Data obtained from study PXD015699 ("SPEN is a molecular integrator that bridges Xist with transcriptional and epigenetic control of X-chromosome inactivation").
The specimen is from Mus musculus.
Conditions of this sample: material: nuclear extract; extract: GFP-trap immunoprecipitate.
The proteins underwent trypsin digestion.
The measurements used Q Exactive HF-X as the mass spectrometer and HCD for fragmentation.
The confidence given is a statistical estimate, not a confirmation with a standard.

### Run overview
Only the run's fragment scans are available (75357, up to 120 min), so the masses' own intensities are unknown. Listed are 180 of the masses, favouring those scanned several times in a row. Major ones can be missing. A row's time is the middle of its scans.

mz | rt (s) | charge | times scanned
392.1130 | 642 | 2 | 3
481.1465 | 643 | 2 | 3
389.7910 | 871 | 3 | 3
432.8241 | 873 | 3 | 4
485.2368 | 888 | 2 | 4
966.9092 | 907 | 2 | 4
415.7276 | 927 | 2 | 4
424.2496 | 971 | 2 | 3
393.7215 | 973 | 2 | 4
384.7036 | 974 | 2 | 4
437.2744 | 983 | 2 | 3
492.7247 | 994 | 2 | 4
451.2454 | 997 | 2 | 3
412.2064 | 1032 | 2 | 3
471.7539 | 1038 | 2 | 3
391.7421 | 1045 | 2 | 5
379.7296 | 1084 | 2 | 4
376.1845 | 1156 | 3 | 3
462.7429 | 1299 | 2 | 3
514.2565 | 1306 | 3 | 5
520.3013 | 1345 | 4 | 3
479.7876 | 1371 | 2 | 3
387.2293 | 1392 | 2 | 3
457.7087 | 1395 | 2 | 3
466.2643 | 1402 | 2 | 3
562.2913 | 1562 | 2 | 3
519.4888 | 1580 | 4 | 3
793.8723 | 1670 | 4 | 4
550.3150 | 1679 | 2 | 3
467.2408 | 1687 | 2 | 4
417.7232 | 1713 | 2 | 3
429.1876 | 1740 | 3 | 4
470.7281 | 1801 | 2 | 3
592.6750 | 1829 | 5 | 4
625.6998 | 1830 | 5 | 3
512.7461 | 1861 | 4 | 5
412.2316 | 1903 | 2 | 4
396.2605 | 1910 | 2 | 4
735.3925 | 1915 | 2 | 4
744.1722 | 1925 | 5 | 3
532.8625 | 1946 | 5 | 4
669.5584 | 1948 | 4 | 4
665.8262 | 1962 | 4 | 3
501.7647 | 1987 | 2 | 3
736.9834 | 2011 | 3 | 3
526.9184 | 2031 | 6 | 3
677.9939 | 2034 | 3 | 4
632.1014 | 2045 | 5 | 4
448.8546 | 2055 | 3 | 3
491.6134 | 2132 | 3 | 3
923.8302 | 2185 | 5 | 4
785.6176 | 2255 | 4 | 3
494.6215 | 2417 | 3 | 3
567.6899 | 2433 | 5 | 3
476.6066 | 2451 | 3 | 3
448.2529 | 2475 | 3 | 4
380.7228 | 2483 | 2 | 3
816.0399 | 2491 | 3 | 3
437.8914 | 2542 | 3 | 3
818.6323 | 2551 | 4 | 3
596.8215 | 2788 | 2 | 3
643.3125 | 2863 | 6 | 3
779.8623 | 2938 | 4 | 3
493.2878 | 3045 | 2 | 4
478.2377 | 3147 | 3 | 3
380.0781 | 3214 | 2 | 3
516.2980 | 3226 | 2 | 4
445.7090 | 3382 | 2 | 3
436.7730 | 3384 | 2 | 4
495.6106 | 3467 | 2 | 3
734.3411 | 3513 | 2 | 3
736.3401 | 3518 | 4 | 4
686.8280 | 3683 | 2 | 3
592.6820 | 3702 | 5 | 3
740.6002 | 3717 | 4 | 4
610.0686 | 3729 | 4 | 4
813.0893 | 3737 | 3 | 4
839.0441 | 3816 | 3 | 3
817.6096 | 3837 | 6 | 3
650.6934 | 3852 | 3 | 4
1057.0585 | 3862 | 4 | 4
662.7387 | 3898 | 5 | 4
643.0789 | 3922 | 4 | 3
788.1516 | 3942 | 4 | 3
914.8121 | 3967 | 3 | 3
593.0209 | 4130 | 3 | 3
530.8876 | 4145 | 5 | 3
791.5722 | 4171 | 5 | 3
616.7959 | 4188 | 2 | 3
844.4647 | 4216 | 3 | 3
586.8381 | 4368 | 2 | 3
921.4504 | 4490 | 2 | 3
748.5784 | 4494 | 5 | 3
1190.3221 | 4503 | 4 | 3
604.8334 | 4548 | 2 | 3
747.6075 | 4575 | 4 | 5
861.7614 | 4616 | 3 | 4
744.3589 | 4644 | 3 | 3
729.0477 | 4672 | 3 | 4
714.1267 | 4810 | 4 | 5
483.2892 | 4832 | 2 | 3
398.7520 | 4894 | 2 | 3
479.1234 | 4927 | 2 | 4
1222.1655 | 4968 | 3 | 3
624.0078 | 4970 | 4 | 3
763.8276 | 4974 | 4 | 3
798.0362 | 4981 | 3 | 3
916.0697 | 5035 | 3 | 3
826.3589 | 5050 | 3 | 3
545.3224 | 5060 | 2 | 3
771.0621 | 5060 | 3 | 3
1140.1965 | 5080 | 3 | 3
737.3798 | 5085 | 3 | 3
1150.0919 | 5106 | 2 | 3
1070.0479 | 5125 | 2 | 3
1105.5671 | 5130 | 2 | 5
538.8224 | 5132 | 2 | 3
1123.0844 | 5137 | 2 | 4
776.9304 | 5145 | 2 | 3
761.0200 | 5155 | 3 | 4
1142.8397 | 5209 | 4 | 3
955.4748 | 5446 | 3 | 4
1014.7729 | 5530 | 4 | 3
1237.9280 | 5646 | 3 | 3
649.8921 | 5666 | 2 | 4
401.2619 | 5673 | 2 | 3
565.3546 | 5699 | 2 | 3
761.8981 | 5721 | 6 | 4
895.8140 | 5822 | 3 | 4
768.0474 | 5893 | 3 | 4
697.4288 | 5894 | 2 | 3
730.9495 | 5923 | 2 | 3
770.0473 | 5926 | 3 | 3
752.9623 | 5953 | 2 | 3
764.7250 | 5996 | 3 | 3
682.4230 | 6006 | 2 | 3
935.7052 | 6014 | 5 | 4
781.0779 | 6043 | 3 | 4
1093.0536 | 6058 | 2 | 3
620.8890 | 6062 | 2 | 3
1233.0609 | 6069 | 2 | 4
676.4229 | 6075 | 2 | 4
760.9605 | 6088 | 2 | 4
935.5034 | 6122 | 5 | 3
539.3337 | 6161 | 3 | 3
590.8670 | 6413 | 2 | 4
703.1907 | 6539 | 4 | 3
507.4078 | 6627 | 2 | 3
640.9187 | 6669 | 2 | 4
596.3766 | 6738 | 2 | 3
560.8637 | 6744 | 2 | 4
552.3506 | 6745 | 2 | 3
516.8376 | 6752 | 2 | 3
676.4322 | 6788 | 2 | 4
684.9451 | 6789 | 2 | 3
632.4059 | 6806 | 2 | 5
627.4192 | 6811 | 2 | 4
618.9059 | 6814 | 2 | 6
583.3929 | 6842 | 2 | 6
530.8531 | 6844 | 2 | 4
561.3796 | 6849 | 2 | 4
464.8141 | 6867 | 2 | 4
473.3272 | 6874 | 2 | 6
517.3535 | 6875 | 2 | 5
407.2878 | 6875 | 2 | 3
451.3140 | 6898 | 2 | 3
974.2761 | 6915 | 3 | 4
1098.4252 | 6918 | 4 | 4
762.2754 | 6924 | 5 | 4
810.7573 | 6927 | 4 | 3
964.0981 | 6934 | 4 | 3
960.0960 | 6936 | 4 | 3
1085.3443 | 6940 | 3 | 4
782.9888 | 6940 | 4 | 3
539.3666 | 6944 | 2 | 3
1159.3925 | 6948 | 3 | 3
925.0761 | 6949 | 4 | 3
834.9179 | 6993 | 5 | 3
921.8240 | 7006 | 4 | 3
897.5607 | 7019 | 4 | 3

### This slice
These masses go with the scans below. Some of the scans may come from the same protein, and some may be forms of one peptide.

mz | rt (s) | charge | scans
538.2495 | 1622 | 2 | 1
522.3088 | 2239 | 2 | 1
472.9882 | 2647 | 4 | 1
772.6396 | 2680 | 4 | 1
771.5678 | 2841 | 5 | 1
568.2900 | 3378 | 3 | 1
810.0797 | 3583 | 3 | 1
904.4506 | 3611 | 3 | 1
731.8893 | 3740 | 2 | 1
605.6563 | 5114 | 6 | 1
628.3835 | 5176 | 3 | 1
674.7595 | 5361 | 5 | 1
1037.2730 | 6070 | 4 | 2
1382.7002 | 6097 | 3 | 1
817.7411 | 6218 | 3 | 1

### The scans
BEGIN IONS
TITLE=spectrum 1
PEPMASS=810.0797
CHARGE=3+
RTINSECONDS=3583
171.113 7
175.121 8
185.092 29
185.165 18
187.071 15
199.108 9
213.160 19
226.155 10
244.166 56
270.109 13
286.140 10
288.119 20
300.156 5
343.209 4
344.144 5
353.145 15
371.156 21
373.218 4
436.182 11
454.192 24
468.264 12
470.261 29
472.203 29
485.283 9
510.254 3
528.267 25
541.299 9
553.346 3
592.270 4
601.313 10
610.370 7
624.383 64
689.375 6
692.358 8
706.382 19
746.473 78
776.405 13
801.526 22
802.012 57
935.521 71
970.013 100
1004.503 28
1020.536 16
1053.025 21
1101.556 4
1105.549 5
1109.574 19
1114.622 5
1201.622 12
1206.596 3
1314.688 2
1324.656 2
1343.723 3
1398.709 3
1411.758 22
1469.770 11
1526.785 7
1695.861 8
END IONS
Suggested sequence: ADTTTPTTIDPIHEPPSLAPEPK (confidence 99%)
Source protein: Bromodomain-containing protein 4 (Brd4, Q9ESU6)
Ion assignments:
m/z 171.113: int TP-28
m/z 185.092: int PS
m/z 187.071: b2
m/z 199.108: int TP
m/z 226.155: y2-18
m/z 244.166: y2
m/z 270.109: b3-18
m/z 288.119: b3
m/z 300.156: int TTP
m/z 371.156: b4-18
m/z 468.264: y9^2
m/z 470.261: y4
m/z 472.203: b5-18
m/z 528.267: int PTTID
m/z 541.299: y5
m/z 601.313: y11^2
m/z 706.382: y13^2
m/z 935.521: y9
m/z 970.013: y18^2
m/z 1020.536: y19^2
m/z 1201.622: y11
m/z 1411.758: y13
m/z 1526.785: y14

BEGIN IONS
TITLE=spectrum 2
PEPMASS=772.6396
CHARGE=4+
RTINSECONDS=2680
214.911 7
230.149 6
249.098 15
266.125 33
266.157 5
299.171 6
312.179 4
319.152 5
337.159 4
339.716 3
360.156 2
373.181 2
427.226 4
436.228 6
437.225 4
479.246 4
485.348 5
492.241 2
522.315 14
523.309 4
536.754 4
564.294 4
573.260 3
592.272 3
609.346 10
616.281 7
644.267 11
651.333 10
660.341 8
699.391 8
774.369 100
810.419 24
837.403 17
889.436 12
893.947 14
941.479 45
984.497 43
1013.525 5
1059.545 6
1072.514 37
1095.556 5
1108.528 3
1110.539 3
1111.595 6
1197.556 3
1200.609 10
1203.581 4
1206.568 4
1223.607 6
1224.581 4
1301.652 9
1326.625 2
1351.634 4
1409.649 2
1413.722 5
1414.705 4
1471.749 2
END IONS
Suggested sequence: HQAVQLPREGQEDQGLTKDFSNSPLHR (confidence 99%)
Source protein: Polypyrimidine tract-binding protein 3 (Ptbp3, Q8BHD7)
Ion assignments:
m/z 230.149: int TK
m/z 249.098: b2-17
m/z 266.125: b2
m/z 299.171: int QAV
m/z 312.179: y2
m/z 319.152: b3-18
m/z 337.159: b3
m/z 427.226: int QAVQ
m/z 436.228: b4
m/z 479.246: y8^2
m/z 492.241: int TKDF
m/z 522.315: y4
m/z 536.754: y9^2
m/z 564.294: b5
m/z 609.346: y5
m/z 651.333: y11^2
m/z 660.341: b6-17
m/z 810.419: y7
m/z 837.403: b15^2
m/z 893.947: b16^2
m/z 941.479: y25^3
m/z 1072.514: y9
m/z 1197.556: y21-17^2
m/z 1200.609: y10
m/z 1301.652: y11
m/z 1471.749: y13

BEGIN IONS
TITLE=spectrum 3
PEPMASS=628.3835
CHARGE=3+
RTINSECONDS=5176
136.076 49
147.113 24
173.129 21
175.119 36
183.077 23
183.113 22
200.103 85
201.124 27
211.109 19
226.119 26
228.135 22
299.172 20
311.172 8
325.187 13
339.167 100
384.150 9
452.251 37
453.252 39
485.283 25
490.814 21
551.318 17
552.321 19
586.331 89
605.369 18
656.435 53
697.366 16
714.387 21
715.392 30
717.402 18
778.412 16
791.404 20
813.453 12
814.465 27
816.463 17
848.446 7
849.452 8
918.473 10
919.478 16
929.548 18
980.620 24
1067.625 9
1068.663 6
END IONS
Suggested sequence: AQVPPPLLSPQVPVSLLK (confidence 90%)
Source protein: Trinucleotide repeat-containing gene 6A protein (Tnrc6a, Q3UHK8)
Ion assignments:
m/z 147.113: y1
m/z 183.077: b2-17
m/z 200.103: b2
m/z 299.172: b3
m/z 325.187: int QVP
m/z 490.814: y9^2
m/z 605.369: int PPPLLS
m/z 656.435: y6
m/z 980.620: y9

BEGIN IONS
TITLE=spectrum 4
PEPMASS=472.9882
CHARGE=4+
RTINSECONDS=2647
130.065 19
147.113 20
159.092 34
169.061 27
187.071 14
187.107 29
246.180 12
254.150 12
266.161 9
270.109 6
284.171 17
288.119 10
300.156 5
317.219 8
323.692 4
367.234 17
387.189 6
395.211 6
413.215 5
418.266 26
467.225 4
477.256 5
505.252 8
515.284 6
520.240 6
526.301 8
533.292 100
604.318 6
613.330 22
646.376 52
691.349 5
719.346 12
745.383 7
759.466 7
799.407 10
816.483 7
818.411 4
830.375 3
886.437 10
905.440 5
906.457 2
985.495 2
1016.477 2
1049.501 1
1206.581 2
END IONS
Suggested sequence: GQDVGRYQVSWSLEHK (confidence 99%)
Source protein: Translocon-associated protein subunit delta (Ssr4, Q62186)
Ion assignments:
m/z 147.113: y1
m/z 159.092: imm(W)
m/z 169.061: b2-17
m/z 266.161: y2-18
m/z 284.171: y2
m/z 395.211: y3-18
m/z 413.215: y3
m/z 467.225: int SLEH
m/z 505.252: int GRYQ
m/z 526.301: y4
m/z 613.330: y5
m/z 745.383: y12^2
m/z 799.407: y6
m/z 886.437: y7
m/z 985.495: y8

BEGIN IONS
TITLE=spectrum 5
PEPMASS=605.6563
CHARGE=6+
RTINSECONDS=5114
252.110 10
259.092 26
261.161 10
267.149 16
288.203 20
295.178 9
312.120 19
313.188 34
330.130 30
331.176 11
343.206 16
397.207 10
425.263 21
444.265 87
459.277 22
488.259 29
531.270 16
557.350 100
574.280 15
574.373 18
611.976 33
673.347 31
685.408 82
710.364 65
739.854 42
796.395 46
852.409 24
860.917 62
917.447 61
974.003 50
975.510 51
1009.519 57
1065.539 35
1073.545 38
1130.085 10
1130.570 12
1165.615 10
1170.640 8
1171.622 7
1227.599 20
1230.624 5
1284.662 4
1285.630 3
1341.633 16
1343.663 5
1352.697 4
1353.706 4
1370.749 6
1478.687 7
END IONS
Suggested sequence: KMALIQLGSVEEAIQALIELHNHDLGENHHLR (confidence 99%)
Source protein: Polypyrimidine tract-binding protein 3 (Ptbp3, Q8BHD7)
Ion assignments:
m/z 252.110: int HN
m/z 259.092: int EE
m/z 288.203: y2
m/z 312.120: int EEA-18
m/z 313.188: int AIQ
m/z 330.130: int EEA
m/z 331.176: b3
m/z 343.206: b6^2
m/z 425.263: y3
m/z 444.265: b4
m/z 488.259: y8^2
m/z 531.270: y13^3
m/z 557.350: b5
m/z 574.280: y14^3
m/z 611.976: y15^3
m/z 673.347: y17^3
m/z 685.408: b6
m/z 739.854: y12^2
m/z 796.395: y13^2
m/z 852.409: y14-17^2
m/z 860.917: y14^2
m/z 917.447: y15^2
m/z 974.003: y16^2
m/z 975.510: y8
m/z 1009.519: y17^2
m/z 1073.545: y18^2
m/z 1130.085: y19^2
m/z 1165.615: y20^2
m/z 1170.640: b11
m/z 1227.599: y10
m/z 1285.630: y22-18^2
m/z 1341.633: y11
m/z 1353.706: b13-17
m/z 1370.749: b13
m/z 1478.687: y12

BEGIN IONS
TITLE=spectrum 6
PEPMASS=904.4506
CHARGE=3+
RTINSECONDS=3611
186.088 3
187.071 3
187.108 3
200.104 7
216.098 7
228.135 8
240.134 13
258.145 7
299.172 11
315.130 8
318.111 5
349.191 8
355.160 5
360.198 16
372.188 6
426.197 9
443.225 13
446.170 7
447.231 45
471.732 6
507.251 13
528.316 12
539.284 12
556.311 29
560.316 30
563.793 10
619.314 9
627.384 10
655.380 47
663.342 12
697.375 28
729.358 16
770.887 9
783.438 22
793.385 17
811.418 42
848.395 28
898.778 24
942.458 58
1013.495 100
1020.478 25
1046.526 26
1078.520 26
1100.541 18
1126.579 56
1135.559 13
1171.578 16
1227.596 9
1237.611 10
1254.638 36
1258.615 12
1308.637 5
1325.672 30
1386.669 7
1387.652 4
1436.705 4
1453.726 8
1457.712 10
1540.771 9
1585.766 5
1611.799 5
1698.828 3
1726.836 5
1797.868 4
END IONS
Suggested sequence: KENALVQMADASQAQLAMNHLSGQR (confidence 99%)
Source protein: Polypyrimidine tract-binding protein 3 (Ptbp3, Q8BHD7)
Ion assignments:
m/z 186.088: int NA
m/z 187.071: int AD
m/z 200.104: int QA
m/z 216.098: int SQ
m/z 228.135: int VQ
m/z 240.134: b2-18
m/z 258.145: b2
m/z 299.172: int NAL
m/z 315.130: int ENA
m/z 318.111: int MAD
m/z 349.191: y6^2
m/z 355.160: b3-17
m/z 360.198: y3
m/z 372.188: b3
m/z 426.197: b4-17
m/z 443.225: b4
m/z 446.170: int QMAD
m/z 447.231: y4
m/z 471.732: y8^2
m/z 507.251: y9^2
m/z 528.316: a5
m/z 539.284: b5-17
m/z 556.311: b5
m/z 560.316: y5
m/z 563.793: y10^2
m/z 619.314: y11-17^2
m/z 627.384: a6
m/z 655.380: b6
m/z 663.342: y12^2
m/z 697.375: y6
m/z 729.358: b14^2
m/z 770.887: y14^2
m/z 783.438: b7
m/z 793.385: b15^2
m/z 811.418: y7
m/z 898.778: precursor-17^3
m/z 942.458: y8
m/z 1013.495: y9
m/z 1020.478: y19-17^2
m/z 1078.520: y20^2
m/z 1100.541: b10
m/z 1126.579: y10
m/z 1171.578: b11
m/z 1227.596: y23^2
m/z 1237.611: y11-17
m/z 1254.638: y11
m/z 1258.615: b12
m/z 1308.637: y12-17
m/z 1325.672: y12
m/z 1386.669: b13
m/z 1436.705: y13-17
m/z 1453.726: y13
m/z 1457.712: b14
m/z 1540.771: y14
m/z 1585.766: b15
m/z 1611.799: y15
m/z 1726.836: y16
m/z 1797.868: y17

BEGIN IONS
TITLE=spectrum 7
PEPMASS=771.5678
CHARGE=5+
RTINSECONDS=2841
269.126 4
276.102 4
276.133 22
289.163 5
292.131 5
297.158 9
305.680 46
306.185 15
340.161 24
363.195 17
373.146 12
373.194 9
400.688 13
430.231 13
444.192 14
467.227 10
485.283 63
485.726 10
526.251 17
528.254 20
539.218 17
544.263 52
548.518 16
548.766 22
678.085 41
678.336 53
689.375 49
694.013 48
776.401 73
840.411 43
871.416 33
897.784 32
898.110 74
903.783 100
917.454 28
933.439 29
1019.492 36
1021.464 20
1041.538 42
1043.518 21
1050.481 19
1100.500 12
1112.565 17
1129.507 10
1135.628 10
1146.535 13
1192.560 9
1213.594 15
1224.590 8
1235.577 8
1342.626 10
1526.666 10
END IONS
Suggested sequence: RGWGSPAQNTGTGLSSVEWNKLPSNQHSNDSANGNGK via the M+1 peak (confidence 60%)
Source protein: Trinucleotide repeat-containing gene 6A protein (Tnrc6a, Q3UHK8), if the peptide is right
Ion assignments:
m/z 297.158: int PAQ
m/z 526.251: b5-18
m/z 528.254: b10^2
m/z 544.263: b5
m/z 776.401: b22^3
m/z 840.411: b8
m/z 933.439: y27^3
m/z 1213.594: b12
m/z 1235.577: y23^2
m/z 1526.666: y15

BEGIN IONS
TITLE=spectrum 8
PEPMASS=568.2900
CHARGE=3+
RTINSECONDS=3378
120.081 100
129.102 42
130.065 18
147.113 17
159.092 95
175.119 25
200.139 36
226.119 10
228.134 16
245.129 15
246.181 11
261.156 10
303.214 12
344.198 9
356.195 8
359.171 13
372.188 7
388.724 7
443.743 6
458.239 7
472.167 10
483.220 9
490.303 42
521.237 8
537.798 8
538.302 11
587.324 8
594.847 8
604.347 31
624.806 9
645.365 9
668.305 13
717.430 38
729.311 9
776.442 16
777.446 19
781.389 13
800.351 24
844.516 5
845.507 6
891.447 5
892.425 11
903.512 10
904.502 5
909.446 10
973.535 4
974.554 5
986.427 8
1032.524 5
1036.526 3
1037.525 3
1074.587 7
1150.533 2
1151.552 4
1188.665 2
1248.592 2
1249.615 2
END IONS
Suggested sequence: GGNKQEDAWINPFVK (confidence 99%)
Source protein: Trinucleotide repeat-containing gene 6A protein (Tnrc6a, Q3UHK8)
Ion assignments:
m/z 120.081: imm(F)
m/z 129.102: y1-18
m/z 147.113: y1
m/z 159.092: imm(W)
m/z 245.129: int PF
m/z 246.181: y2
m/z 344.198: int PFV
m/z 359.171: int NPF
m/z 443.743: y7-17^2
m/z 458.239: int NPFV
m/z 490.303: y4
m/z 587.324: y5-17
m/z 604.347: y5
m/z 717.430: y6
m/z 729.311: b7
m/z 800.351: b8
m/z 903.512: y7
m/z 974.554: y8
m/z 986.427: b9
Likely interfering peptide: NLQLFMENK/2 at m/z 568.79, with b2 228.134, y2 261.156, b3 356.195, y4 521.237, y5 668.305, y6 781.389, y7 909.446

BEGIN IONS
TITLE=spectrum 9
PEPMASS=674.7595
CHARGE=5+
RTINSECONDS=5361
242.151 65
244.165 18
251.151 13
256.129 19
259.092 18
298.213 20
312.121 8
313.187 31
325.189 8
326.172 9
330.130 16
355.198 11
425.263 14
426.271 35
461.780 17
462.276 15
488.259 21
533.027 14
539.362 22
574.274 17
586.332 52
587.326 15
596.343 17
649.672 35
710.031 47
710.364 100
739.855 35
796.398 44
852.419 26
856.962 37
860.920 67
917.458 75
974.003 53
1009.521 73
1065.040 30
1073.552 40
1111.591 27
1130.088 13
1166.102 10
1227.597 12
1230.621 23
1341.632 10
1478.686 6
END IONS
Compared with scan 5, the neutral mass is about 259.13 Da lighter. The peaks in common include scan 5's y13^2, y14^2, y14^3, y15^2, y16^2, y17^2, y18^2 and y19^2. Shifted by that mass: scan 5's b5 to 298.213 (b3 here), b6 to 426.271 (b4 here), b13 to 1111.591 (b11 here).
Suggested sequence: ALIQLGSVEEAIQALIELHNHDLGENHHLR (confidence 99%)
Source protein: Polypyrimidine tract-binding protein 3 (Ptbp3, Q8BHD7)
Ion assignments:
m/z 242.151: int IQ
m/z 251.151: int LH
m/z 259.092: int EE
m/z 298.213: b3
m/z 312.121: int EEA-18
m/z 313.187: int AIQ
m/z 330.130: int EEA
m/z 425.263: y3
m/z 426.271: b4
m/z 488.259: y8^2
m/z 539.362: b5
m/z 574.274: y14^3
m/z 649.672: y16^3
m/z 739.855: y12^2
m/z 796.398: y13^2
m/z 860.920: y14^2
m/z 917.458: y15^2
m/z 974.003: y16^2
m/z 1009.521: y17^2
m/z 1065.040: y18-17^2
m/z 1073.552: y18^2
m/z 1111.591: b11
m/z 1130.088: y19^2
m/z 1227.597: y10
m/z 1341.632: y11
m/z 1478.686: y12

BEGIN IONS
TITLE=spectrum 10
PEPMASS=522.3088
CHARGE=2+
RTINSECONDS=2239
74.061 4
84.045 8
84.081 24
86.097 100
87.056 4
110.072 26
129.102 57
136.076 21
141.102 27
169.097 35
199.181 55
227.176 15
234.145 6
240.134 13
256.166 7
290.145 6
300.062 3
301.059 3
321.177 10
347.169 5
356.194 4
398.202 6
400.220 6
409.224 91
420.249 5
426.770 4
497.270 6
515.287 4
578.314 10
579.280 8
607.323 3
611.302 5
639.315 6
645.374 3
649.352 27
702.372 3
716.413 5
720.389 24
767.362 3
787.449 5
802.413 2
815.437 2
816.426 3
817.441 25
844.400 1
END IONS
Suggested sequence: LLPAASAVSSK (confidence 99%)
Source protein: Trinucleotide repeat-containing gene 6A protein (Tnrc6a, Q3UHK8)
Ion assignments:
m/z 84.081: imm(K-17)
m/z 86.097: imm(L/I)
m/z 129.102: y1-18
m/z 141.102: int PA-28
m/z 169.097: int PA
m/z 199.181: a2
m/z 227.176: b2
m/z 234.145: y2
m/z 240.134: int PAA
m/z 321.177: y3
m/z 398.202: int PAASA
m/z 400.220: y9-18^2
m/z 409.224: y9^2
m/z 420.249: y4
m/z 497.270: int PAASAV
m/z 578.314: y6
m/z 649.352: y7
m/z 702.372: y8-18
m/z 720.389: y8
m/z 817.441: y9

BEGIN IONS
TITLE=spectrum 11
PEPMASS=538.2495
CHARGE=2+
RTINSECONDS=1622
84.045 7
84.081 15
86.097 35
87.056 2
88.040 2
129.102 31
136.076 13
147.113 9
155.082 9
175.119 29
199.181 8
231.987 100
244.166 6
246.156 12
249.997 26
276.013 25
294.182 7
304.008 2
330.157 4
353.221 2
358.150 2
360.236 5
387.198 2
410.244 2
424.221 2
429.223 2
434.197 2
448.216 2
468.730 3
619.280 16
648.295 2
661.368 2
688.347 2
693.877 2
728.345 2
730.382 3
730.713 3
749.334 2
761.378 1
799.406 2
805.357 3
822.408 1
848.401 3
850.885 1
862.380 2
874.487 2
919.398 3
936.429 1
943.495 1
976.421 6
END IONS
Suggested sequence: VGGGWGNSDAR (confidence 99%)
Source protein: Trinucleotide repeat-containing gene 6A protein (Tnrc6a, Q3UHK8)
Ion assignments:
m/z 87.056: imm(N)
m/z 88.040: imm(D)
m/z 129.102: a2
m/z 175.119: y1
m/z 246.156: y2
m/z 358.150: int WGN
m/z 448.216: y4
m/z 619.280: y6
m/z 805.357: y7
m/z 862.380: y8
m/z 919.398: y9
m/z 976.421: y10

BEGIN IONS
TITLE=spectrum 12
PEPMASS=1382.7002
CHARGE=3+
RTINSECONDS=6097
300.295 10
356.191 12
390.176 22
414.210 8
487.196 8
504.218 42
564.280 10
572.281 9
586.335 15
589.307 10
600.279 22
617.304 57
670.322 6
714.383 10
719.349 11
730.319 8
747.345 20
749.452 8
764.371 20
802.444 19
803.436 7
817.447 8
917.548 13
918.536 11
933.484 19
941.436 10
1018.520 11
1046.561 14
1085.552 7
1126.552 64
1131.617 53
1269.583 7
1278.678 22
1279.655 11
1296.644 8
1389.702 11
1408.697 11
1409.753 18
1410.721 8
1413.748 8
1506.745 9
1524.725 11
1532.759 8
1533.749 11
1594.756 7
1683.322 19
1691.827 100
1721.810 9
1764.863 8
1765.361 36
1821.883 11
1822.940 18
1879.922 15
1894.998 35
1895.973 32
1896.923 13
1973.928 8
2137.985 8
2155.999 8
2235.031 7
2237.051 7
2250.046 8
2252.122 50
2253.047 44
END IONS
Suggested sequence: NFQNIFPPSATLHLSNIPPSVTMDDLKNLFTEAGCSVK (confidence 90%)
Source protein: Polypyrimidine tract-binding protein 3 (Ptbp3, Q8BHD7)
Ion assignments:
m/z 356.191: int QNI
m/z 390.176: b3
m/z 487.196: b4-17
m/z 504.218: b4
m/z 564.280: y6
m/z 589.307: a5
m/z 600.279: b5-17
m/z 617.304: b5
m/z 747.345: b6-17
m/z 764.371: b6
m/z 941.436: y9
m/z 1126.552: y21^2
m/z 1279.655: y12-17
m/z 1296.644: y12
m/z 1408.697: y26^2
m/z 1409.753: y13
m/z 1506.745: y14-18
m/z 1683.322: y32-17^2
m/z 1691.827: y32^2
m/z 1764.863: b16-17
m/z 1765.361: y33^2
m/z 1894.998: b17
m/z 2137.985: y20-17
m/z 2235.031: y21-17
m/z 2252.122: y21

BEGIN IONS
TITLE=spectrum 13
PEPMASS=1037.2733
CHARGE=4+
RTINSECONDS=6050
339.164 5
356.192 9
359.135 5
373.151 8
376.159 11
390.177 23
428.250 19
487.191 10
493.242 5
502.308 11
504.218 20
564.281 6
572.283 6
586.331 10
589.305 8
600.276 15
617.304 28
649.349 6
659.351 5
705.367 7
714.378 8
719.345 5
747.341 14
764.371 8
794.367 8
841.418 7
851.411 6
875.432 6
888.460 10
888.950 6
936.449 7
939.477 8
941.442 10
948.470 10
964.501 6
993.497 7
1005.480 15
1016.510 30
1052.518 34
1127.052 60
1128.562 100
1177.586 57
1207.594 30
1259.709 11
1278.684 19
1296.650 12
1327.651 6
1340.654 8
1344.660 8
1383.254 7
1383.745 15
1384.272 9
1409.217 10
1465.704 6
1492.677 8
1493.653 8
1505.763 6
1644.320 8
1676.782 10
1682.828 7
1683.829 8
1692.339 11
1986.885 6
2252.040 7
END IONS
Same neutral mass as scan 12, in a different charge state. The peaks in common include that scan's b3, b4, b5, b6, y6, y9 and y12.
Suggested sequence: NFQNIFPPSATLHLSNIPPSVTMDDLKNLFTEAGCSVK (confidence 90%)
Source protein: Polypyrimidine tract-binding protein 3 (Ptbp3, Q8BHD7)
Ion assignments:
m/z 356.192: int QNI
m/z 373.151: b3-17
m/z 390.177: b3
m/z 428.250: int LSNI
m/z 487.191: b4-17
m/z 493.242: y5
m/z 504.218: b4
m/z 564.281: y6
m/z 589.305: a5
m/z 600.276: b5-17
m/z 617.304: b5
m/z 705.367: y13^2
m/z 747.341: b6-17
m/z 764.371: b6
m/z 794.367: y8
m/z 936.449: y17^2
m/z 939.477: y26^3
m/z 941.442: y9
m/z 993.497: b27^3
m/z 1296.650: y12
m/z 1344.660: y37^3
m/z 1682.828: y32-18^2

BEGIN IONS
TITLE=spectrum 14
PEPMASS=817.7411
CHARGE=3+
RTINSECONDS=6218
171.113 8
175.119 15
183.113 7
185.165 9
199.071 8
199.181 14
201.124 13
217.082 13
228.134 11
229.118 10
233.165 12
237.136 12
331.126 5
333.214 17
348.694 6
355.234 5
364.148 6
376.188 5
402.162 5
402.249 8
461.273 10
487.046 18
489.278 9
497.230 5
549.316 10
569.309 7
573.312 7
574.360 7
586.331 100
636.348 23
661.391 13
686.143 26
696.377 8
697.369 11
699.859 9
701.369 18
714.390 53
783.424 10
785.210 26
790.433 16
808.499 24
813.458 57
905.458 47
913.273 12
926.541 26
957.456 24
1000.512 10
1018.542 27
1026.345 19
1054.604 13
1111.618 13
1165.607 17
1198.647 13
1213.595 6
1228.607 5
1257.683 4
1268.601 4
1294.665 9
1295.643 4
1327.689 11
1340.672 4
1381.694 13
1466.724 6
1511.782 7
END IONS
Suggested sequence: LLQSADEEAISEFLDESLQSVK (confidence 99%)
Source protein: Peptide chain release factor 1, mitochondrial (Mtrf1, Q8K126)
Ion assignments:
m/z 199.181: a2
m/z 333.214: y3
m/z 355.234: b3
m/z 364.148: int SEF
m/z 376.188: int FLD
m/z 402.162: int QSAD
m/z 461.273: y4
m/z 574.360: y5
m/z 661.391: y6
m/z 790.433: y7
m/z 905.458: y8
m/z 957.456: b9
m/z 1018.542: y9
m/z 1165.607: y10
m/z 1268.601: b12-18
m/z 1294.665: y11
m/z 1381.694: y12

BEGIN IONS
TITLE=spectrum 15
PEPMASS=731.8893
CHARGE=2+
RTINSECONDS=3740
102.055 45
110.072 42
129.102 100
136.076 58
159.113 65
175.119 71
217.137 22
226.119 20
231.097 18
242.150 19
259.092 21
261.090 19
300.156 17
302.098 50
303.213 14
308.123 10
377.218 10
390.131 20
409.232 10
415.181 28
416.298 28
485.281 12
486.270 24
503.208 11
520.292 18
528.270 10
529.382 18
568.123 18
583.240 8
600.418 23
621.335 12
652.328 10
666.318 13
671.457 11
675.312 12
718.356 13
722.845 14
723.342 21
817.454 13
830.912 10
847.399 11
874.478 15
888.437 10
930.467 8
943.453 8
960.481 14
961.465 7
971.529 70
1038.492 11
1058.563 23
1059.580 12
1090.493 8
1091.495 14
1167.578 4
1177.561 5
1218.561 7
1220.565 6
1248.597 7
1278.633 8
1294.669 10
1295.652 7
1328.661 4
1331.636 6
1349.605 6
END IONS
Suggested sequence: ALGYSPGPVTPFTR (confidence 99%)
Source protein: Ankyrin repeat and LEM domain-containing protein 1 (Ankle1, A8VU90)
Ion assignments:
m/z 136.076: imm(Y)
m/z 175.119: y1
m/z 242.150: b3
m/z 308.123: int GYS
m/z 409.232: y7^2
m/z 486.270: y9^2
m/z 520.292: y4
m/z 621.335: y5
m/z 817.454: y7
m/z 874.478: y8
m/z 971.529: y9
m/z 1058.563: y10

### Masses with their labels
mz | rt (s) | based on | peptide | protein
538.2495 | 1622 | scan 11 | VGGGWGNSDAR | Tnrc6a
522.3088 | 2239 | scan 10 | LLPAASAVSSK | Tnrc6a
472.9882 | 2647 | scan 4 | GQDVGRYQVSWSLEHK | Ssr4
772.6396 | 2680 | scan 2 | HQAVQLPREGQEDQGLTKDFSNSPLHR | Ptbp3
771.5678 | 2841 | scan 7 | RGWGSPAQNTGTGLSSVEWNKLPSNQHSNDSANGNGK via the M+1 peak (uncertain) | Tnrc6a, if the peptide is right
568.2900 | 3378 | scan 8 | GGNKQEDAWINPFVK | Tnrc6a
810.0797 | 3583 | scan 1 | ADTTTPTTIDPIHEPPSLAPEPK | Brd4
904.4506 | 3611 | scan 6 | KENALVQMADASQAQLAMNHLSGQR | Ptbp3
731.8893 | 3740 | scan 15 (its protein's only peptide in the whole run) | ALGYSPGPVTPFTR | Ankle1 (rests on one peptide)
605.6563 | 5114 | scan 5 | KMALIQLGSVEEAIQALIELHNHDLGENHHLR | Ptbp3
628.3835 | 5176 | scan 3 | AQVPPPLLSPQVPVSLLK | Tnrc6a
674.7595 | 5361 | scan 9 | ALIQLGSVEEAIQALIELHNHDLGENHHLR | Ptbp3
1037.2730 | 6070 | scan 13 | NFQNIFPPSATLHLSNIPPSVTMDDLKNLFTEAGCSVK | Ptbp3
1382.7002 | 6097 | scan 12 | NFQNIFPPSATLHLSNIPPSVTMDDLKNLFTEAGCSVK | Ptbp3
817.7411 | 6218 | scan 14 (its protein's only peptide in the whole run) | LLQSADEEAISEFLDESLQSVK | Mtrf1 (rests on one peptide)

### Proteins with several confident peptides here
- Scans 2, 5, 6, 9, 12 and 13: 5 peptides of Polypyrimidine tract-binding protein 3 (Ptbp3, Q8BHD7). These scans cover residues 366-390, 403-429, 437-474 and 484-515 of its 523 residues.
- Scans 3, 8, 10 and 11: 4 peptides of Trinucleotide repeat-containing gene 6A protein (Tnrc6a, Q3UHK8). These scans cover residues 1027-1037, 1177-1191, 1300-1317 and 1689-1699 of its 1896 residues. Scan 7 may belong here too.